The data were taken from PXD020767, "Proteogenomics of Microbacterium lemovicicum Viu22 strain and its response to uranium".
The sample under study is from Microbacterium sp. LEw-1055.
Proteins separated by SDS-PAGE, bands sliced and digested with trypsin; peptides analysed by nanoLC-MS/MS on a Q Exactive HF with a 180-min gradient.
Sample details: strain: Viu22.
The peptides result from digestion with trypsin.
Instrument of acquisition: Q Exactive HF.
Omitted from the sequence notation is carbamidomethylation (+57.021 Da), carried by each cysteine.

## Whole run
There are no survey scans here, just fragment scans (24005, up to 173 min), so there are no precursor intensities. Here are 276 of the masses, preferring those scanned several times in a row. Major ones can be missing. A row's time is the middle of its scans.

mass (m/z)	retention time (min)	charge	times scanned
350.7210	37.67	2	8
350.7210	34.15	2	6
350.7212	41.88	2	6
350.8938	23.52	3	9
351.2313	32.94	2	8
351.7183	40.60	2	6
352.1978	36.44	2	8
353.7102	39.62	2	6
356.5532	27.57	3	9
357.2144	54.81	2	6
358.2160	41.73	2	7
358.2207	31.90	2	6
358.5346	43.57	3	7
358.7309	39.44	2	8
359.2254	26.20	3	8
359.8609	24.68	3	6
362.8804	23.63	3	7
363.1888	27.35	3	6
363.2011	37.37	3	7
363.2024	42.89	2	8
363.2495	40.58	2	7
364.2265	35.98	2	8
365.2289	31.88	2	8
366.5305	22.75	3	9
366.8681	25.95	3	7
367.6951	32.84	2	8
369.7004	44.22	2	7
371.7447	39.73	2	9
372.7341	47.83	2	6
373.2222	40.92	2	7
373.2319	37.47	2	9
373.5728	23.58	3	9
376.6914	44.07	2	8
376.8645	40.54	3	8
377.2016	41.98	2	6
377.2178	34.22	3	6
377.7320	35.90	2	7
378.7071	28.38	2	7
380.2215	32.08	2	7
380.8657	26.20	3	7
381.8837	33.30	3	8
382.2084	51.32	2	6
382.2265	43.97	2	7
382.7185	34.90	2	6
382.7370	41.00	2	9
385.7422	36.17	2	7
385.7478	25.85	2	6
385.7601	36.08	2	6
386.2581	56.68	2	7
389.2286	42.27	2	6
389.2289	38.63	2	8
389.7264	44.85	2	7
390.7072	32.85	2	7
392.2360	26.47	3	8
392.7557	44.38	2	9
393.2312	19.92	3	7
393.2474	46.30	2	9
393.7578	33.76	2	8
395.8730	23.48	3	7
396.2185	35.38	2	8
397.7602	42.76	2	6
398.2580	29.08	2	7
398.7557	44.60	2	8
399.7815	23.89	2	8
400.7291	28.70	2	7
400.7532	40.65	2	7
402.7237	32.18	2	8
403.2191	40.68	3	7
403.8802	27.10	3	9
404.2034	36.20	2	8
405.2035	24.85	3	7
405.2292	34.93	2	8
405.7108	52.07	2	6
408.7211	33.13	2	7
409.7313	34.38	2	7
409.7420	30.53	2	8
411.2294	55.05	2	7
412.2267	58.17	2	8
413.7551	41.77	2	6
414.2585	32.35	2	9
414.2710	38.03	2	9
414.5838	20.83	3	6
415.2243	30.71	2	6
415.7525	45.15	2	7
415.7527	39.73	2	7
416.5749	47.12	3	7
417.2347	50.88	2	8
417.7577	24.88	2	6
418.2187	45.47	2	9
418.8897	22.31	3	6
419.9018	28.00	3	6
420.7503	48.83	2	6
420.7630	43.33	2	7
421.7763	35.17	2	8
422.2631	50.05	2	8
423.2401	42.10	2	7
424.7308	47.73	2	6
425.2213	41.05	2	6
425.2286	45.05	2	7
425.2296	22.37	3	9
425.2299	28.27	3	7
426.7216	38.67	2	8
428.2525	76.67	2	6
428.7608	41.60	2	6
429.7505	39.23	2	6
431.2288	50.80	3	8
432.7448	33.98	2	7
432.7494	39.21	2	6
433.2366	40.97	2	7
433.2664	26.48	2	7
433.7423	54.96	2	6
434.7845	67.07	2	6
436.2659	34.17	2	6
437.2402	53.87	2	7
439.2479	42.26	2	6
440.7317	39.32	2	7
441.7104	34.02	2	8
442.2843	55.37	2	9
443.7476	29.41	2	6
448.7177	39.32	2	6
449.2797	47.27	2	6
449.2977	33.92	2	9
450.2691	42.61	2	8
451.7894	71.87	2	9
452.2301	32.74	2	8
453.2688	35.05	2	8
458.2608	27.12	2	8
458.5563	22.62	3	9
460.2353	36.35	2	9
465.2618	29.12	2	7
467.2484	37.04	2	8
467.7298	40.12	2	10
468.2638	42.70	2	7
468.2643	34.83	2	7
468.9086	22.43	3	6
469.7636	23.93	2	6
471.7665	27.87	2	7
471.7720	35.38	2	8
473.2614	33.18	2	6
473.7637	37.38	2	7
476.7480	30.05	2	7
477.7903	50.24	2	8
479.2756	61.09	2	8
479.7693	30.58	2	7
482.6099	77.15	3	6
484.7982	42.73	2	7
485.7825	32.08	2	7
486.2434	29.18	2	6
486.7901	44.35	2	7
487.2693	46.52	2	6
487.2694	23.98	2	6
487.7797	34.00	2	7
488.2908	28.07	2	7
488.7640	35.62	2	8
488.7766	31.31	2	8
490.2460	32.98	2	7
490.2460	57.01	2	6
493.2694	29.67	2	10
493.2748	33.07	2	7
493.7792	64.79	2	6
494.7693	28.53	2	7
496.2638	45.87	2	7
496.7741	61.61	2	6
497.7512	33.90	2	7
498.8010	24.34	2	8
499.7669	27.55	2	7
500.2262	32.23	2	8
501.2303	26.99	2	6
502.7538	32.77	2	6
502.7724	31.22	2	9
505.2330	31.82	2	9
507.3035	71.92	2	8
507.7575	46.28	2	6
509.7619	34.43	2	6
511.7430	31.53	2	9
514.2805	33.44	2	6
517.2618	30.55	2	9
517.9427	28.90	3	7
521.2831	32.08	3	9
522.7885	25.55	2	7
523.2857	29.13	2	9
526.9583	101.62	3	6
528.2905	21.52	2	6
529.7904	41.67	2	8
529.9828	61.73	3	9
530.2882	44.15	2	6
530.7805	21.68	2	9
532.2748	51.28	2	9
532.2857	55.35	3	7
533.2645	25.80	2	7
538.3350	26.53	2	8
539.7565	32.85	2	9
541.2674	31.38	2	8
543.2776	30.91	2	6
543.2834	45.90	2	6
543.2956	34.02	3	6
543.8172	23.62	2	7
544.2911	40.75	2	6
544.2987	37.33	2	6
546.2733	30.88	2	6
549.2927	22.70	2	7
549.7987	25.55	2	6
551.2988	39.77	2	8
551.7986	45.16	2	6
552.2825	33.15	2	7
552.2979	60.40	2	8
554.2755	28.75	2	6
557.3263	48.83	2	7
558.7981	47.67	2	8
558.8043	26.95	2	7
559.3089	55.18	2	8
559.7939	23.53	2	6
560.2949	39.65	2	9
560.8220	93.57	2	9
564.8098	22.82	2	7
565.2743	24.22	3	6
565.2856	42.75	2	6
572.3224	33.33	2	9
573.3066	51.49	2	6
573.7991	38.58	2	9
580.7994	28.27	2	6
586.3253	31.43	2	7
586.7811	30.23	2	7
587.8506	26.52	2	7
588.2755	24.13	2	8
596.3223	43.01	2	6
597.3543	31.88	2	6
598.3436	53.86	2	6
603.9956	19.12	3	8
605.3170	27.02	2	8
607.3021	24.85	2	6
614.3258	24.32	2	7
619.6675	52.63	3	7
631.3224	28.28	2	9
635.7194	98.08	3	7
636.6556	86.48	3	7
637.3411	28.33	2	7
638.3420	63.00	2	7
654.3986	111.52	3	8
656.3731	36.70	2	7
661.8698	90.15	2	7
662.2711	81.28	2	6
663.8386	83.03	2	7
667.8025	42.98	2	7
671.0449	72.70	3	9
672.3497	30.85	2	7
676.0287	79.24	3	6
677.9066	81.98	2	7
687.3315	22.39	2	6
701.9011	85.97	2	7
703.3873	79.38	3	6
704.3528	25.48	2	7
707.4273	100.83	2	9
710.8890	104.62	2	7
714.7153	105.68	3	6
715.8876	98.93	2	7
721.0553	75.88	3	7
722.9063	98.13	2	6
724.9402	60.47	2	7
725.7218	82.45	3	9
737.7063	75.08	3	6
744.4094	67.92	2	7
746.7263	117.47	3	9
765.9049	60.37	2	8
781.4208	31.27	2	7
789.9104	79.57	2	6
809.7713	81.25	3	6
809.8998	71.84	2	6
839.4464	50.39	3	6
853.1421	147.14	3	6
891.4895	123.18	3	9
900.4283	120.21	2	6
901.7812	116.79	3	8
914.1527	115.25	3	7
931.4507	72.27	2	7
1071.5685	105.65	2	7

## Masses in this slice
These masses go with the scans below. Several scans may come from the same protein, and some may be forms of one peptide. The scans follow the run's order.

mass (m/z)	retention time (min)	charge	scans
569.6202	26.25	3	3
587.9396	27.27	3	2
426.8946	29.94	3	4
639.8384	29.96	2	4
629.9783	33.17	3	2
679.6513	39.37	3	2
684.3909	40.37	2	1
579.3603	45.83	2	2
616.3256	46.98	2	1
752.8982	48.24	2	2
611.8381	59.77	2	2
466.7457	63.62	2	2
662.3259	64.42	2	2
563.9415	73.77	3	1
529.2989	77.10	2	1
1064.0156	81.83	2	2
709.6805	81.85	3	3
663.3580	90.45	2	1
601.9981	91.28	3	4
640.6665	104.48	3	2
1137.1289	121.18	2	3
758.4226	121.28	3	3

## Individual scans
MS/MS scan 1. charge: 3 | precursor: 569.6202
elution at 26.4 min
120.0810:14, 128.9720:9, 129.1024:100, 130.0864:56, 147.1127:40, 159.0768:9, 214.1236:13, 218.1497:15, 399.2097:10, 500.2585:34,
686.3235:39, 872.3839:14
Possible sequences:
1) RAGNTADADKFDNLAK [0.90]
Interpreted peaks:
- 120.0810: imm F
- 129.1024: y1-H2O
- 130.0864: y1-NH3
- 147.1127: y1
- 218.1497: y2
- 399.2097: b4
- 500.2585: b5
- 686.3235: b7
- 872.3839: b9

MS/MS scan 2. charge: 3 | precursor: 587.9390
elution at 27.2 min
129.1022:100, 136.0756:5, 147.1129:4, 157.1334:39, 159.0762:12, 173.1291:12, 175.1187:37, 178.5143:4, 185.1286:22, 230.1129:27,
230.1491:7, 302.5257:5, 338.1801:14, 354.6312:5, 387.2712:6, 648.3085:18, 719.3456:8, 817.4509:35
Possible sequences: no confident match

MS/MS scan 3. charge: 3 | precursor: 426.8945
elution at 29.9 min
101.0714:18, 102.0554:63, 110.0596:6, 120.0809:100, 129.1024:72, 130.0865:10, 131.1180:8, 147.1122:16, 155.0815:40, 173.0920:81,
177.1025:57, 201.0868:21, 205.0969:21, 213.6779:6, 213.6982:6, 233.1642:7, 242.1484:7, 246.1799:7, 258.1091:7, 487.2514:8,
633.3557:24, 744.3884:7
Possible sequences:
1) AEGFLQSGDKVK [0.90]
Interpreted peaks:
- 101.0714: imm Q
- 102.0554: imm E
- 120.0809: imm F
- 129.1024: y1-H2O
- 130.0865: y1-NH3
- 147.1122: y1
- 173.0920: a2
- 177.1025: internal-GF-CO
- 201.0868: b2
- 205.0969: internal-GF
- 242.1484: internal-LQ
- 246.1799: y2
- 258.1091: b3
- 633.3557: y6
- 744.3884: y7-NH3

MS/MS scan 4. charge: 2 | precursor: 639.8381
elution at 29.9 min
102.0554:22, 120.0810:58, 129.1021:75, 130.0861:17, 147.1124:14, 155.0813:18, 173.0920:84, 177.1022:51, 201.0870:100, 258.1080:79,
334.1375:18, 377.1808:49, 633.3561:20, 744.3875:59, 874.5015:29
The same neutral mass as scan 3, at another charge and at about the same time. The peaks in common include that scan's b2, b3, y1 and y6.
Possible sequences:
1) AEGFLQSGDKVK [0.90]
Interpreted peaks:
- 102.0554: imm E
- 120.0810: imm F
- 129.1021: y1-H2O
- 130.0861: y1-NH3
- 147.1124: y1
- 173.0920: a2
- 201.0870: b2
- 258.1080: b3
- 334.1375: internal-EGF
- 633.3561: y6
- 744.3875: y7-NH3
- 874.5015: y8

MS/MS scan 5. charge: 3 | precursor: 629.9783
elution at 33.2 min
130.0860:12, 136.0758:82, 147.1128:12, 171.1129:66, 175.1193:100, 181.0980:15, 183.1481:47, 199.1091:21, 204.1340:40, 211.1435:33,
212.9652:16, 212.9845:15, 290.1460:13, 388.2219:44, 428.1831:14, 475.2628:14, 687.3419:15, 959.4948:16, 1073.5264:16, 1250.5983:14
Possible sequences:
1) PTNDPLPDRPAPDNPSGK [0.90]
Interpreted peaks:
- 130.0860: y1-NH3
- 147.1128: y1
- 171.1129: a2
- 181.0980: b2-H2O
- 199.1091: b2
- 204.1340: y2
- 388.2219: y4
- 428.1831: b4
- 1250.5983: y12

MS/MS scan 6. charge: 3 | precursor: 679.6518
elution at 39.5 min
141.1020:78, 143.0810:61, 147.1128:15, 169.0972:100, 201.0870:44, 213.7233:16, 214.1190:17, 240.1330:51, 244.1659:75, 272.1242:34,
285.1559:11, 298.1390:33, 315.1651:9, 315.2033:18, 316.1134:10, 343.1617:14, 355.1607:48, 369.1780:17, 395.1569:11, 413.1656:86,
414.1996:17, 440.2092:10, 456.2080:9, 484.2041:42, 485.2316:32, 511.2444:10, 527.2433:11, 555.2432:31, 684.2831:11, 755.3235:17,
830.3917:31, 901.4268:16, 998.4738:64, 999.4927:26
Possible sequences:
1) AAAEAAPAEDAAPAADEAEAPK [0.99]
Interpreted peaks:
- 143.0810: b2
- 147.1128: y1
- 214.1190: b3
- 240.1330: internal-AAP
- 244.1659: y2
- 272.1242: internal-AAE
- 298.1390: internal-PAE
- 315.1651: a4
- 315.2033: y3
- 316.1134: internal-AED
- 343.1617: b4
- 355.1607: internal-DAAP
- 369.1780: internal-EAAP
- 413.1656: internal-PAED
- 414.1996: b5
- 484.2041: internal-PAEDA
- 485.2316: b6
- 555.2432: internal-PAEDAA
- 830.3917: y8
- 901.4268: y9
- 998.4738: y10

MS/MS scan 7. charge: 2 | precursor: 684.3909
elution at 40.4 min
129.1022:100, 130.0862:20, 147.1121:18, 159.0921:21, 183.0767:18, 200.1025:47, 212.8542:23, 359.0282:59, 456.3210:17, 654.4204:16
Possible sequences:
1) AQWKAEPTPLVK [0.90]
Interpreted peaks:
- 129.1022: y1-H2O
- 130.0862: y1-NH3
- 147.1121: y1
- 159.0921: imm W
- 183.0767: b2-NH3
- 200.1025: b2
- 456.3210: y4
- 654.4204: y6

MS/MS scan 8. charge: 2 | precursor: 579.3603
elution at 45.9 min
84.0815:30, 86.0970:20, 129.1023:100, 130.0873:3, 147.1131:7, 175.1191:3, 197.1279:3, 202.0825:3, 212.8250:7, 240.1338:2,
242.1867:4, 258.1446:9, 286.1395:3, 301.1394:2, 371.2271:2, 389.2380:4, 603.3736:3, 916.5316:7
Possible sequences:
1) LKEAITLIEK [0.99]
Interpreted peaks:
- 84.0815: imm K-NH3
- 86.0970: imm L/I
- 129.1023: y1-H2O
- 130.0873: y1-NH3
- 147.1131: y1
- 242.1867: b2
- 258.1446: y2-H2O
- 371.2271: b3
- 389.2380: y3
- 603.3736: y5
- 916.5316: y8

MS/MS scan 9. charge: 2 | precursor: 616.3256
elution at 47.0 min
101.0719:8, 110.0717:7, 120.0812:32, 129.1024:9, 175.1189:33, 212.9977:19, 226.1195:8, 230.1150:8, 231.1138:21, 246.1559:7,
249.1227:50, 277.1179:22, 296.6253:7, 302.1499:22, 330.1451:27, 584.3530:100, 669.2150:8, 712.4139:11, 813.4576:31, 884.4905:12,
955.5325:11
Possible sequences:
1) EFAATQPLAGAR [0.99]
Interpreted peaks:
- 101.0719: imm Q
- 120.0812: imm F
- 175.1189: y1
- 226.1195: internal-QP
- 230.1150: internal-TQ
- 246.1559: y2
- 249.1227: a2
- 277.1179: b2
- 330.1451: b3-H2O
- 584.3530: y6
- 712.4139: y7
- 813.4576: y8
- 884.4905: y9
- 955.5325: y10

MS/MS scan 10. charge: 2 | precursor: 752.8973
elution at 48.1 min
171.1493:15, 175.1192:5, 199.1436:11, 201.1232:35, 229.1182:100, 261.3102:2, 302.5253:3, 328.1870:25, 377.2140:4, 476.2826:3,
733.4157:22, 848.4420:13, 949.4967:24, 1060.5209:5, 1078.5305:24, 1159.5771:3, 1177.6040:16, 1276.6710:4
Possible sequences:
1) VEVVETDGTVVTTR [0.99]
Interpreted peaks:
- 171.1493: internal-VV-CO
- 175.1192: y1
- 199.1436: internal-VV
- 201.1232: a2
- 229.1182: b2
- 328.1870: b3
- 377.2140: y3
- 476.2826: y4
- 733.4157: y7
- 848.4420: y8
- 949.4967: y9
- 1060.5209: y10-H2O
- 1078.5305: y10
- 1177.6040: y11
- 1276.6710: y12

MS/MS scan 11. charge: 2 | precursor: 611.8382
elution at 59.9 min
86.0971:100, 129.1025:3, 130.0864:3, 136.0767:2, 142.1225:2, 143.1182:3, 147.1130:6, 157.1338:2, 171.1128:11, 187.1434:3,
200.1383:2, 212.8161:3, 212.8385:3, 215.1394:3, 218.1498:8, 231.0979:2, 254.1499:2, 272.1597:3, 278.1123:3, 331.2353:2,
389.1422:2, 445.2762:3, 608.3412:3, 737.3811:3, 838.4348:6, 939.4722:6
Possible sequences:
1) LGLTTEYNIAK [0.99]
Interpreted peaks:
- 86.0971: imm L/I
- 129.1025: y1-H2O
- 130.0864: y1-NH3
- 136.0767: imm Y
- 143.1182: a2
- 147.1130: y1
- 171.1128: b2
- 187.1434: internal-LT-CO
- 200.1383: y2-H2O
- 215.1394: internal-LT
- 218.1498: y2
- 231.0979: internal-TE
- 254.1499: internal-GLT-H2O
- 272.1597: internal-GLT
- 278.1123: internal-YN
- 331.2353: y3
- 445.2762: y4
- 608.3412: y5
- 737.3811: y6
- 838.4348: y7
- 939.4722: y8

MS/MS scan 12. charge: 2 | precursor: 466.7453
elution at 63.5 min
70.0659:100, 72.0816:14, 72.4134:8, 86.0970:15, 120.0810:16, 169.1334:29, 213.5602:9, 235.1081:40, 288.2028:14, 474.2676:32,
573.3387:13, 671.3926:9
Possible sequences:
1) DFPVGELR [0.90]
Interpreted peaks:
- 70.0659: imm P
- 72.0816: imm V
- 86.0970: imm L/I
- 120.0810: imm F
- 235.1081: a2
- 288.2028: y2
- 474.2676: y4
- 573.3387: y5

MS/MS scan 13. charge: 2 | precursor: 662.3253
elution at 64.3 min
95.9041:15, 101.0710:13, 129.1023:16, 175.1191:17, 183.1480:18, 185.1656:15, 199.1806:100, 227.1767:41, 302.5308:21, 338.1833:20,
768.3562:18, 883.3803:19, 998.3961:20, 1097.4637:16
Possible sequences:
1) LLVDDVSDEYR [0.99]
Interpreted peaks:
- 175.1191: y1
- 199.1806: a2
- 227.1767: b2
- 338.1833: y2
- 768.3562: y6
- 883.3803: y7
- 998.3961: y8
- 1097.4637: y9

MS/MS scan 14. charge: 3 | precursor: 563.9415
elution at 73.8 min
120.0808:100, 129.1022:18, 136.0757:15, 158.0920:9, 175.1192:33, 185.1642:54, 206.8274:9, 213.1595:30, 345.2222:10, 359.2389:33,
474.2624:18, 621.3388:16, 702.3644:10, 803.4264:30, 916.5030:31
Possible sequences:
1) GKVYFDTEEFDLAR [0.90]
Interpreted peaks:
- 120.0808: imm F
- 136.0757: imm Y
- 158.0920: y1-NH3
- 175.1192: y1
- 359.2389: y3
- 474.2624: y4
- 621.3388: y5

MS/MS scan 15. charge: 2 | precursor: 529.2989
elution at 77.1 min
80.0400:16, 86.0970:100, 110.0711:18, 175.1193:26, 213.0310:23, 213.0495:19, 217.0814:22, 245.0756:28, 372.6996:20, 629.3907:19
Possible sequences:
1) DELAEIIVR [0.90]
Interpreted peaks:
- 86.0970: imm L/I
- 175.1193: y1
- 217.0814: a2
- 245.0756: b2
- 629.3907: y5

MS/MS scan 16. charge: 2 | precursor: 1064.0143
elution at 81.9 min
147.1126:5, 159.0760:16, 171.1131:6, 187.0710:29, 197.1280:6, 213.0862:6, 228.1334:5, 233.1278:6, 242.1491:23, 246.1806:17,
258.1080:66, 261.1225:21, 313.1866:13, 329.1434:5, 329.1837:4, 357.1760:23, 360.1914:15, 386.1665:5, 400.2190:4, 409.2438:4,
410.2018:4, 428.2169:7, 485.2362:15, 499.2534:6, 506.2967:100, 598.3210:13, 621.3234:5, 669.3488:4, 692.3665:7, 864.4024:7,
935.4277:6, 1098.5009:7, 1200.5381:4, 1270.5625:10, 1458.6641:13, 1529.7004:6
Possible sequences:
1) DAAVAGLASTATYAGDADPYVK [0.99]
Interpreted peaks:
- 147.1126: y1
- 159.0760: a2
- 171.1131: internal-AV
- 187.0710: b2
- 213.0862: internal-DP
- 228.1334: internal-VAG
- 233.1278: internal-PY-CO
- 242.1491: internal-AAV
- 246.1806: y2
- 258.1080: b3
- 261.1225: internal-PY
- 313.1866: internal-AAVA
- 329.1837: a4
- 357.1760: b4
- 360.1914: internal-PYV
- 400.2190: a5
- 409.2438: y3
- 410.2018: b5-H2O
- 428.2169: b5
- 485.2362: b6
- 506.2967: y4
- 598.3210: b7
- 621.3234: y5
- 669.3488: b8
- 692.3665: y6
- 864.4024: y8
- 1098.5009: y10
- 1458.6641: y14
- 1529.7004: y15

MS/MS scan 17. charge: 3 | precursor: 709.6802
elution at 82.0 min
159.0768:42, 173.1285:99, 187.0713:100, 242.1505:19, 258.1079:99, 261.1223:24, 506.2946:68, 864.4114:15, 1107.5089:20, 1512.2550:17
The same neutral mass as scan 16, in a different charge state and at about the same time. Shared peaks include scan 16's b2, b3, y4 and y8.
Possible sequences:
1) DAAVAGLASTATYAGDADPYVK [0.60]
Interpreted peaks:
- 159.0768: a2
- 187.0713: b2
- 242.1505: internal-AAV
- 258.1079: b3
- 261.1223: internal-PY
- 506.2946: y4
- 864.4114: y8

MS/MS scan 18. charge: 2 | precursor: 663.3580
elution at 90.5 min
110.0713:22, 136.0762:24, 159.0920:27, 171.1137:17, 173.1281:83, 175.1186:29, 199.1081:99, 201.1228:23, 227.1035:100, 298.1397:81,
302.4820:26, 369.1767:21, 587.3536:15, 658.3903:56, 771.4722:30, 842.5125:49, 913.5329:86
Possible sequences:
1) ADPEAALAEIVAR [0.99]
Interpreted peaks:
- 175.1186: y1
- 298.1397: internal-PEA
- 369.1767: internal-PEAA
- 587.3536: y5
- 658.3903: y6
- 771.4722: y7
- 842.5125: y8
- 913.5329: y9

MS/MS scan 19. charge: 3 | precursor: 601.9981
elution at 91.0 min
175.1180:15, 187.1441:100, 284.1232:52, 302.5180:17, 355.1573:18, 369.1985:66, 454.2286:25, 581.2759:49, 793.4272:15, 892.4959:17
Possible sequences:
1) TLPADAVMIVVLPDHGR [0.90]
Interpreted peaks:
- 175.1180: y1
- 187.1441: a2
- 284.1232: internal-PAD
- 355.1573: internal-PADA
- 369.1985: y3
- 454.2286: internal-PADAV
- 581.2759: y5
- 793.4272: y7
- 892.4959: y8

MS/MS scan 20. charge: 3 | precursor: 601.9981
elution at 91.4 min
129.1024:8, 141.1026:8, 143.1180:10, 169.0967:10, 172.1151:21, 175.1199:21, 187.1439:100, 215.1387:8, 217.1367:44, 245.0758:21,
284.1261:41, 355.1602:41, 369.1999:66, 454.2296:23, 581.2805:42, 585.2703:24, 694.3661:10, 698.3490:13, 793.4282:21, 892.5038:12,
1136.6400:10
The same precursor as scan 19 and at about the same time. Shared peaks include that scan's y1, y3, y5, y7 and y8.
Possible sequences:
1) TLPADAVMIVVLPDHGR [0.99]
Interpreted peaks:
- 141.1026: internal-PA-CO
- 169.0967: internal-PA
- 175.1199: y1
- 187.1439: a2
- 215.1387: b2
- 284.1261: internal-PAD
- 355.1602: internal-PADA
- 369.1999: y3
- 454.2296: internal-PADAV
- 581.2805: y5
- 585.2703: internal-PADAVM
- 694.3661: y6
- 793.4282: y7
- 892.5038: y8
- 1136.6400: y10

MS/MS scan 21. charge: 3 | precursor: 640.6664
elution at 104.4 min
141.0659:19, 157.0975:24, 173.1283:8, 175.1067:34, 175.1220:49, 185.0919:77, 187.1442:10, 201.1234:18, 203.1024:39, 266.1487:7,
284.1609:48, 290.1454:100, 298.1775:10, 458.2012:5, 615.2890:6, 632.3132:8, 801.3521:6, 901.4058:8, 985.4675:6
Possible sequences:
1) TTVTTLLGMALADARDDR [0.60]
Interpreted peaks:
- 173.1283: internal-TV-CO
- 175.1067: a2
- 175.1220: y1
- 185.0919: b2-H2O
- 201.1234: internal-TV
- 203.1024: b2
- 284.1609: b3-H2O
- 290.1454: y2
- 458.2012: internal-DARD
- 615.2890: y5-NH3
- 632.3132: y5
- 801.3521: y7-NH3
- 985.4675: y9-NH3

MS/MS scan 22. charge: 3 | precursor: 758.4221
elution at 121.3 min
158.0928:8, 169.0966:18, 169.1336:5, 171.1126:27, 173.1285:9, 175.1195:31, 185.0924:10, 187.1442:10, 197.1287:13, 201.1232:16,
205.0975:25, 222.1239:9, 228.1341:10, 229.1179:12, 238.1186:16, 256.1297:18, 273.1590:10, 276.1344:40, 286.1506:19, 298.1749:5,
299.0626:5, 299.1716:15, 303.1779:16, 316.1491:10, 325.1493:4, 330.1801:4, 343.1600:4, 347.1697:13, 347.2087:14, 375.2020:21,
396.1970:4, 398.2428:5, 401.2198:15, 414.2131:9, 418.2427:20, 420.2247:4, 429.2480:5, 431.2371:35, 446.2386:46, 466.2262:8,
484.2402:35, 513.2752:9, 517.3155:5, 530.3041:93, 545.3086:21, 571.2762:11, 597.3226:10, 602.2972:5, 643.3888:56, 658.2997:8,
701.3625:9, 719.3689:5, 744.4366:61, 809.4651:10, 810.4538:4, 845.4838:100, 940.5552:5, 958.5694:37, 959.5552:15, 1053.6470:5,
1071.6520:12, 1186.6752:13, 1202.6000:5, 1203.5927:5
Possible sequences:
1) AVFGAVSSPASLDLLTTIVQQR [0.99]
Interpreted peaks:
- 158.0928: y1-NH3
- 169.0966: internal-PA
- 171.1126: b2
- 173.1285: internal-SL-CO
- 175.1195: y1
- 185.0924: internal-SP
- 201.1232: internal-SL
- 205.0975: internal-FG
- 228.1341: internal-VQ
- 229.1179: internal-LD
- 238.1186: internal-SPA-H2O
- 256.1297: internal-SPA
- 276.1344: internal-FGA
- 286.1506: y2-NH3
- 303.1779: y2
- 316.1491: internal-SLD
- 343.1600: internal-SSPA
- 347.2087: a4
- 375.2020: b4
- 414.2131: y3-NH3
- 418.2427: a5
- 431.2371: y3
- 446.2386: b5
- 484.2402: internal-PASLD
- 513.2752: y4-NH3
- 517.3155: a6
- 530.3041: y4
- 545.3086: b6
- 597.3226: internal-PASLDL
- 643.3888: y5
- 701.3625: b8-H2O
- 719.3689: b8
- 744.4366: y6
- 845.4838: y7
- 940.5552: y8-H2O
- 958.5694: y8
- 1053.6470: y9-H2O
- 1071.6520: y9
- 1186.6752: y10
- 1202.6000: b13

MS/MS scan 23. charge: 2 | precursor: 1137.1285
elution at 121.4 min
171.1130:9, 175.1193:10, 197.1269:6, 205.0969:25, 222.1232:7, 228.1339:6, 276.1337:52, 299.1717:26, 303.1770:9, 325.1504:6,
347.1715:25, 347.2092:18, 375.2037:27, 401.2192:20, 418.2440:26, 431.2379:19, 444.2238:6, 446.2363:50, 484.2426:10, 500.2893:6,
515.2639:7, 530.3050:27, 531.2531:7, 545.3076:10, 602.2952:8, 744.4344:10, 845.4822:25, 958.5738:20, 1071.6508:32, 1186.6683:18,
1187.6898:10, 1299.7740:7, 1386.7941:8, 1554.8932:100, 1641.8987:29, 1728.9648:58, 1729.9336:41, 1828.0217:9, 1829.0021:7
Same neutral mass as scan 22, in a different charge state and at about the same time. Recurring here: scan 22's y2, y3, y4, y6, y7, y8, y9 and y10.
Possible sequences:
1) AVFGAVSSPASLDLLTTIVQQR [0.99]
Interpreted peaks:
- 171.1130: b2
- 175.1193: y1
- 205.0969: internal-FG
- 228.1339: internal-VQ
- 276.1337: internal-FGA
- 303.1770: y2
- 347.2092: a4
- 375.2037: b4
- 418.2440: a5
- 431.2379: y3
- 446.2363: b5
- 484.2426: internal-PASLD
- 530.3050: y4
- 545.3076: b6
- 744.4344: y6
- 845.4822: y7
- 958.5738: y8
- 1071.6508: y9
- 1186.6683: y10
- 1299.7740: y11
- 1386.7941: y12
- 1554.8932: y14
- 1641.8987: y15
- 1728.9648: y16
- 1828.0217: y17

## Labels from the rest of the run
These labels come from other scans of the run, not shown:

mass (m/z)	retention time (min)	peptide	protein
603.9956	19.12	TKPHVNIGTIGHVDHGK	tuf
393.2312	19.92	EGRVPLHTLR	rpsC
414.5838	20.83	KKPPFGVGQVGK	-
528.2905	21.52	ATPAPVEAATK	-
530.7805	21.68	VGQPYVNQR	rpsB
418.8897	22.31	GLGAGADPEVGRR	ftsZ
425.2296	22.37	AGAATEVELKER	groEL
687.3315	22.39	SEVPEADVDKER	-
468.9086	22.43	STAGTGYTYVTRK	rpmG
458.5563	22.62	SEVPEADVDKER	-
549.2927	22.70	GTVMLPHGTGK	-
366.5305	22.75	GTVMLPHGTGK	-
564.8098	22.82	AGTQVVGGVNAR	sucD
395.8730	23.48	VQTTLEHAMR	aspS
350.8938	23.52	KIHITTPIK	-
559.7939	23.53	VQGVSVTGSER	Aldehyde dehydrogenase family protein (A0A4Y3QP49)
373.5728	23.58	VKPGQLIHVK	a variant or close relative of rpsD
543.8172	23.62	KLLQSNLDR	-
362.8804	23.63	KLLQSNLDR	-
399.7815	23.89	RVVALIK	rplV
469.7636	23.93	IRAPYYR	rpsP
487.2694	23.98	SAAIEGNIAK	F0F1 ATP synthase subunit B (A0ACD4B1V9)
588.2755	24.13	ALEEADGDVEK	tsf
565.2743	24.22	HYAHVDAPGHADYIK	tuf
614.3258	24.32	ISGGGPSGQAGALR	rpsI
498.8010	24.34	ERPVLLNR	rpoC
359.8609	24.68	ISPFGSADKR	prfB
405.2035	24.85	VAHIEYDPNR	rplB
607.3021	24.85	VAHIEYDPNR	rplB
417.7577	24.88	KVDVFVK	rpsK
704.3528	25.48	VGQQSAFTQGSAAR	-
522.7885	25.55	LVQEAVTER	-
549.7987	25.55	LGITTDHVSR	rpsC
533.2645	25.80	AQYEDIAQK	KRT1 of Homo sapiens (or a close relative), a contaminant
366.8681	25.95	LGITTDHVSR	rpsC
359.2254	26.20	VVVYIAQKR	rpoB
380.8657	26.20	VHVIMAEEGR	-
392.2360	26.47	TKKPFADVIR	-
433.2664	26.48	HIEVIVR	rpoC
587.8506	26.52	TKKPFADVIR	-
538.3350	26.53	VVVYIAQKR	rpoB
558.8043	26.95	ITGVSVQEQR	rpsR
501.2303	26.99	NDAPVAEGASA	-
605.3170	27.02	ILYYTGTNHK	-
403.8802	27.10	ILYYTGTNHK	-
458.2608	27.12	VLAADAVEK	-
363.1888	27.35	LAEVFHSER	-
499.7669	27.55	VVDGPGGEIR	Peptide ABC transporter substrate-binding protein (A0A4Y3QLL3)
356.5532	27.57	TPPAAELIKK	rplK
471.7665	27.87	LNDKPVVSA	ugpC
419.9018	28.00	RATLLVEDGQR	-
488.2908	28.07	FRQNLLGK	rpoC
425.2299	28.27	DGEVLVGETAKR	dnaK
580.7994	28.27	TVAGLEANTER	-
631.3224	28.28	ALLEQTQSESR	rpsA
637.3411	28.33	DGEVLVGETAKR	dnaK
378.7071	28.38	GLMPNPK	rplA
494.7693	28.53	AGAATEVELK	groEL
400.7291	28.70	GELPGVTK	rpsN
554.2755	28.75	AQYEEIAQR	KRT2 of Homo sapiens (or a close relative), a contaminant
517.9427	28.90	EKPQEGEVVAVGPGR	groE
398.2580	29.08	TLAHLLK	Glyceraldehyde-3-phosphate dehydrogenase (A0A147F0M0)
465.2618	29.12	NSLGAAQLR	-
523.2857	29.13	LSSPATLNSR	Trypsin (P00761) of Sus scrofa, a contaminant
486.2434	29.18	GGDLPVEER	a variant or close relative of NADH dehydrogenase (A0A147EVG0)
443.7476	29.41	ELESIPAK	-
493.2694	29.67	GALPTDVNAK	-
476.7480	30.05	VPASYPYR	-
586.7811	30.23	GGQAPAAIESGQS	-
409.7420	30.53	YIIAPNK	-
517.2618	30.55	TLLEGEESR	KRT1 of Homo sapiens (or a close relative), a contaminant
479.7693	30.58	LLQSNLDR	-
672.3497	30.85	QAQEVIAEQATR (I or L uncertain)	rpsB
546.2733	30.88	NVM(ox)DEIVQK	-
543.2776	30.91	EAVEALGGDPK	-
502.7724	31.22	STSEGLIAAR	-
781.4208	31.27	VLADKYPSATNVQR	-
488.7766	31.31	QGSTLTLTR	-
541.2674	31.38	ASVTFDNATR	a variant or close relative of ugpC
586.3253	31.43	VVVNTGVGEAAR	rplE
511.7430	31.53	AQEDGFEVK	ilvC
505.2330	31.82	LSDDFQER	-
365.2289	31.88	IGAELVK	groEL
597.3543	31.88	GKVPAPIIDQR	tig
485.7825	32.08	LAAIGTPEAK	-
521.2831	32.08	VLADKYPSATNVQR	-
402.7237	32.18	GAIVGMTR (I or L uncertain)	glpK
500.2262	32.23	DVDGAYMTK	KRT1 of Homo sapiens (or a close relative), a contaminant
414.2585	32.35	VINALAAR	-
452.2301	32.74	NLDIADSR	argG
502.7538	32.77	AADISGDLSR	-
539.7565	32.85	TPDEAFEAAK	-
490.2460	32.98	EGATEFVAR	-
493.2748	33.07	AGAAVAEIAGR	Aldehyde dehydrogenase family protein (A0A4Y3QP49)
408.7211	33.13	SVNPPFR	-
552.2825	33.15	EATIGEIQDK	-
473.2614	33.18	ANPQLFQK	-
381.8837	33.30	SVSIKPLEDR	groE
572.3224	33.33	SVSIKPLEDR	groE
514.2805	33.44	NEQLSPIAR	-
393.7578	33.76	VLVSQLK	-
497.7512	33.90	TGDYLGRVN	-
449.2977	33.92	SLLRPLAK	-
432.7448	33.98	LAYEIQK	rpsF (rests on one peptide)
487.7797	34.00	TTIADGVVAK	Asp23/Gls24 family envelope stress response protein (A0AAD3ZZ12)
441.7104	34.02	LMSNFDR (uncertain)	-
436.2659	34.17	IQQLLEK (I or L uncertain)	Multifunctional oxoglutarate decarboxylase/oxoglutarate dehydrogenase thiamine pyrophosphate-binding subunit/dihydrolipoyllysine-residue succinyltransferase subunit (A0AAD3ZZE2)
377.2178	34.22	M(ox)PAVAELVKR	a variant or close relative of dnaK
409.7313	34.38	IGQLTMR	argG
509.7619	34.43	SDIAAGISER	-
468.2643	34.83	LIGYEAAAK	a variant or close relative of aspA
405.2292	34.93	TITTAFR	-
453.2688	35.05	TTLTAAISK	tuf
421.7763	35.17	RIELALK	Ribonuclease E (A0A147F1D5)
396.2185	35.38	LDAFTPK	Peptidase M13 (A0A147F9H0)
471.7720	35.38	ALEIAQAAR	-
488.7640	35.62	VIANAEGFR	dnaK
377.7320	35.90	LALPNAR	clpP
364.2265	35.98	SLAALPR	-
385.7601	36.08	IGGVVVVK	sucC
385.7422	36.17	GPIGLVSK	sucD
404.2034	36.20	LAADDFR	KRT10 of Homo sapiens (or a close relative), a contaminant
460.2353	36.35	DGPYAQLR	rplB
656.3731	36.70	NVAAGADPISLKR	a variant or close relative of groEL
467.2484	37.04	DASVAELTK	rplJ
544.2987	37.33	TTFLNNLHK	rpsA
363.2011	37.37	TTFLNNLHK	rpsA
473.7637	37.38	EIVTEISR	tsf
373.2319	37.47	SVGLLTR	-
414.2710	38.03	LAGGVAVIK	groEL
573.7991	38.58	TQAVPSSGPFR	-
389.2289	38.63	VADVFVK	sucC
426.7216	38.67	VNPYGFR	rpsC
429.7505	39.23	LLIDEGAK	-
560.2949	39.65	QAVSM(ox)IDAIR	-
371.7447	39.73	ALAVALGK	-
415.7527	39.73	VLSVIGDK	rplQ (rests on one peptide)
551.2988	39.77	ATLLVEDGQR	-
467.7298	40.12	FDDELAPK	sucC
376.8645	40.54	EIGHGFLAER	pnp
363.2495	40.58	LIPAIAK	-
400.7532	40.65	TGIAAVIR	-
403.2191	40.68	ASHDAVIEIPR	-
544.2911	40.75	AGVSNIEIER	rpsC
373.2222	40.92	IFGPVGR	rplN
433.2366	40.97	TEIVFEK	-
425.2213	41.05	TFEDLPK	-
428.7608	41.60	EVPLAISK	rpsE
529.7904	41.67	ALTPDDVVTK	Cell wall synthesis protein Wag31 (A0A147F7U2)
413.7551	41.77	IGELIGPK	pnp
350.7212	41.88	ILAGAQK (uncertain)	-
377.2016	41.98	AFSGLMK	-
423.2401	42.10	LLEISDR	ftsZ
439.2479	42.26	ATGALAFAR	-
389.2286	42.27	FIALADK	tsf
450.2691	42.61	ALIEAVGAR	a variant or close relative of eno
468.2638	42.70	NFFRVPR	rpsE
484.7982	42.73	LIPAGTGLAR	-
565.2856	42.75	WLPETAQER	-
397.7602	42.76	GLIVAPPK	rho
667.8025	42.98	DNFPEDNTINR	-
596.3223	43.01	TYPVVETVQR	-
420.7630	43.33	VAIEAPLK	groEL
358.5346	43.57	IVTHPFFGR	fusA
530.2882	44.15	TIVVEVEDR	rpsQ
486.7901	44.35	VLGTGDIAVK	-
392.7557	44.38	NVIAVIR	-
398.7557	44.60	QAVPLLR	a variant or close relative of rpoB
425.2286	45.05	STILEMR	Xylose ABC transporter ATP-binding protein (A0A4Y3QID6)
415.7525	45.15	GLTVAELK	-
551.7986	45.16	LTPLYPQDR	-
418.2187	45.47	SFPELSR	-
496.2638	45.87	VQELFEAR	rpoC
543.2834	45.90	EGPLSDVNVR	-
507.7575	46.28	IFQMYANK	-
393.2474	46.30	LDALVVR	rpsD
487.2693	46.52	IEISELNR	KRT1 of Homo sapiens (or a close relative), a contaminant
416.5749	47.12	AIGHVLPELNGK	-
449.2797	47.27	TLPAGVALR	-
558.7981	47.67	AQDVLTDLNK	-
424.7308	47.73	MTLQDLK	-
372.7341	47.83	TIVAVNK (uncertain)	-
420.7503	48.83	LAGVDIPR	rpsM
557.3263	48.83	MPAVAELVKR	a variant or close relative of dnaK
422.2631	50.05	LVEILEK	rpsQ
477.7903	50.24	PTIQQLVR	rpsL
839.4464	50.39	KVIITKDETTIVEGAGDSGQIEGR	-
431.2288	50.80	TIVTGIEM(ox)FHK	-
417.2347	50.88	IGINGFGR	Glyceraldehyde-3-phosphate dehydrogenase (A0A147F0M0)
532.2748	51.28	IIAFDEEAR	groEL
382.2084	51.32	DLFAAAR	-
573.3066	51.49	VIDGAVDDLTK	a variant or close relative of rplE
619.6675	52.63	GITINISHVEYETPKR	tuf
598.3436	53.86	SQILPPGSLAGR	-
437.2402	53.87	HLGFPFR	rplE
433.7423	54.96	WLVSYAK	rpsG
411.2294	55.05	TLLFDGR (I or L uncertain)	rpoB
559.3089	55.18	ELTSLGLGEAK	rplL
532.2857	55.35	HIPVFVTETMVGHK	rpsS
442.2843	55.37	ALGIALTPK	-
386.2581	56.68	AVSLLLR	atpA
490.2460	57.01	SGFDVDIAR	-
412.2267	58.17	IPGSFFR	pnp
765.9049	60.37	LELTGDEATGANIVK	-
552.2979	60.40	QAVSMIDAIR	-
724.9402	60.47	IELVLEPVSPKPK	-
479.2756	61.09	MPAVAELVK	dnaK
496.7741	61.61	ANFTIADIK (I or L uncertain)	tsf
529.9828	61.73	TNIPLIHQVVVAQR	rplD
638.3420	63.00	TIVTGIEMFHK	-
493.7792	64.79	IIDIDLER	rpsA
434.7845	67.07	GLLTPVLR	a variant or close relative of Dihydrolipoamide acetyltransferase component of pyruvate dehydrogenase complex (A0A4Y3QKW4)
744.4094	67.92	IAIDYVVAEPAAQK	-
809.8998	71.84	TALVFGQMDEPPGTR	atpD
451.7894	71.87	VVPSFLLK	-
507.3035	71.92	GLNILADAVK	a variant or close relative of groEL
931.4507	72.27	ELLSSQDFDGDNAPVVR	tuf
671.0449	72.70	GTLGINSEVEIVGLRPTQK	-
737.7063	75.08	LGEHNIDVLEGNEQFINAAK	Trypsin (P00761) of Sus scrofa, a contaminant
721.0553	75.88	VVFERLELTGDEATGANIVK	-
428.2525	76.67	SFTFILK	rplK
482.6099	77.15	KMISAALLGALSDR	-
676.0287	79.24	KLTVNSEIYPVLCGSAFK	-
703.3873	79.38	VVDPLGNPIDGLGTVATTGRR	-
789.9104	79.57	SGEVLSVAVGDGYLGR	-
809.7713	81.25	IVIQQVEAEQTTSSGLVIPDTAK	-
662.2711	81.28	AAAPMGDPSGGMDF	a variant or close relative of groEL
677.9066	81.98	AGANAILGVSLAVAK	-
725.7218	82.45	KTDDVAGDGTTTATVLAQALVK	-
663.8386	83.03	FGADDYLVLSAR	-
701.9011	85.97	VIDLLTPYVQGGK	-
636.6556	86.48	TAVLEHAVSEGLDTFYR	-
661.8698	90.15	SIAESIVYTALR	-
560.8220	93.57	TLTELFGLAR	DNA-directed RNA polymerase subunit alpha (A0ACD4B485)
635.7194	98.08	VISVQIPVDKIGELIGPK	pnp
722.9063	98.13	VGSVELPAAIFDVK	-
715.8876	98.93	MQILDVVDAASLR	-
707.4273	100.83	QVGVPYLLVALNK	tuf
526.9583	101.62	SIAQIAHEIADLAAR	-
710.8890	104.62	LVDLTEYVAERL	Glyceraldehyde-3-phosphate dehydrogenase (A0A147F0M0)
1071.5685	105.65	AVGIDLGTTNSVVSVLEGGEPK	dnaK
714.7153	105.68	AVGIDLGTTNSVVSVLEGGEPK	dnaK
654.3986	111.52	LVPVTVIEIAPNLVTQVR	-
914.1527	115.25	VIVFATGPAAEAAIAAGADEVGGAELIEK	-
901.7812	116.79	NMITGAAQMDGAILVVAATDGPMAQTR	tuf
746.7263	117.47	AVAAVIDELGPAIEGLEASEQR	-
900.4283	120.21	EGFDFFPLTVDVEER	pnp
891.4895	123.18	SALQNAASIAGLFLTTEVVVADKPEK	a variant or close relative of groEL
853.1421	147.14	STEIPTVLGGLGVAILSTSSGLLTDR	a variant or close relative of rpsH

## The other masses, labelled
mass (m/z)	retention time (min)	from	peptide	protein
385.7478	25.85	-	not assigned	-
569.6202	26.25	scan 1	RAGNTADADKFDNLAK	-
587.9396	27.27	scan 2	not assigned	-
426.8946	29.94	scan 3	AEGFLQSGDKVK	-
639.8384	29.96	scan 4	AEGFLQSGDKVK	-
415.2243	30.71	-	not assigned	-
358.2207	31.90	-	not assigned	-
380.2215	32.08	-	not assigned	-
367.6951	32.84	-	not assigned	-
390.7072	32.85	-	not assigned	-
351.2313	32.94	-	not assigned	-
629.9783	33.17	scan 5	PTNDPLPDRPAPDNPSGK	-
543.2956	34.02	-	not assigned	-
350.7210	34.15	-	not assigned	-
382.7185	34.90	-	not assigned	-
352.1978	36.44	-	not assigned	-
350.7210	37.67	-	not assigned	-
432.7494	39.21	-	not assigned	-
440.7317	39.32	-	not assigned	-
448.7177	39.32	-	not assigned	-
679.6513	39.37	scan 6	AAAEAAPAEDAAPAADEAEAPK	-
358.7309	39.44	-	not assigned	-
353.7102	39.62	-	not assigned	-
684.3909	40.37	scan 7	AQWKAEPTPLVK	-
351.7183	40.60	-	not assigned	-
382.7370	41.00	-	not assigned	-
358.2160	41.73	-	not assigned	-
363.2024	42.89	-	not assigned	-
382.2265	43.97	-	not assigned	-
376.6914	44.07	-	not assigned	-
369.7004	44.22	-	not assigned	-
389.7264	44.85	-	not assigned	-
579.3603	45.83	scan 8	LKEAITLIEK	-
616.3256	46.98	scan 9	EFAATQPLAGAR	-
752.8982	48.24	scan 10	VEVVETDGTVVTTR	pyk
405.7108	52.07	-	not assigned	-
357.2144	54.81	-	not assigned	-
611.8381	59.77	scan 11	LGLTTEYNIAK	-
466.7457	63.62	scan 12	DFPVGELR	-
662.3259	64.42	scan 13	LLVDDVSDEYR	-
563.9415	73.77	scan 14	GKVYFDTEEFDLAR	-
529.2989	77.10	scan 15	DELAEIIVR	-
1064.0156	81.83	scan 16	DAAVAGLASTATYAGDADPYVK	-
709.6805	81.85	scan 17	DAAVAGLASTATYAGDADPYVK (uncertain)	-
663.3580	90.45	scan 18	ADPEAALAEIVAR	-
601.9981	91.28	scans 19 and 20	TLPADAVMIVVLPDHGR	-
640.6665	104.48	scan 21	TTVTTLLGMALADARDDR (uncertain)	-
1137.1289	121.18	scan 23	AVFGAVSSPASLDLLTTIVQQR	-
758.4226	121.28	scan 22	AVFGAVSSPASLDLLTTIVQQR	-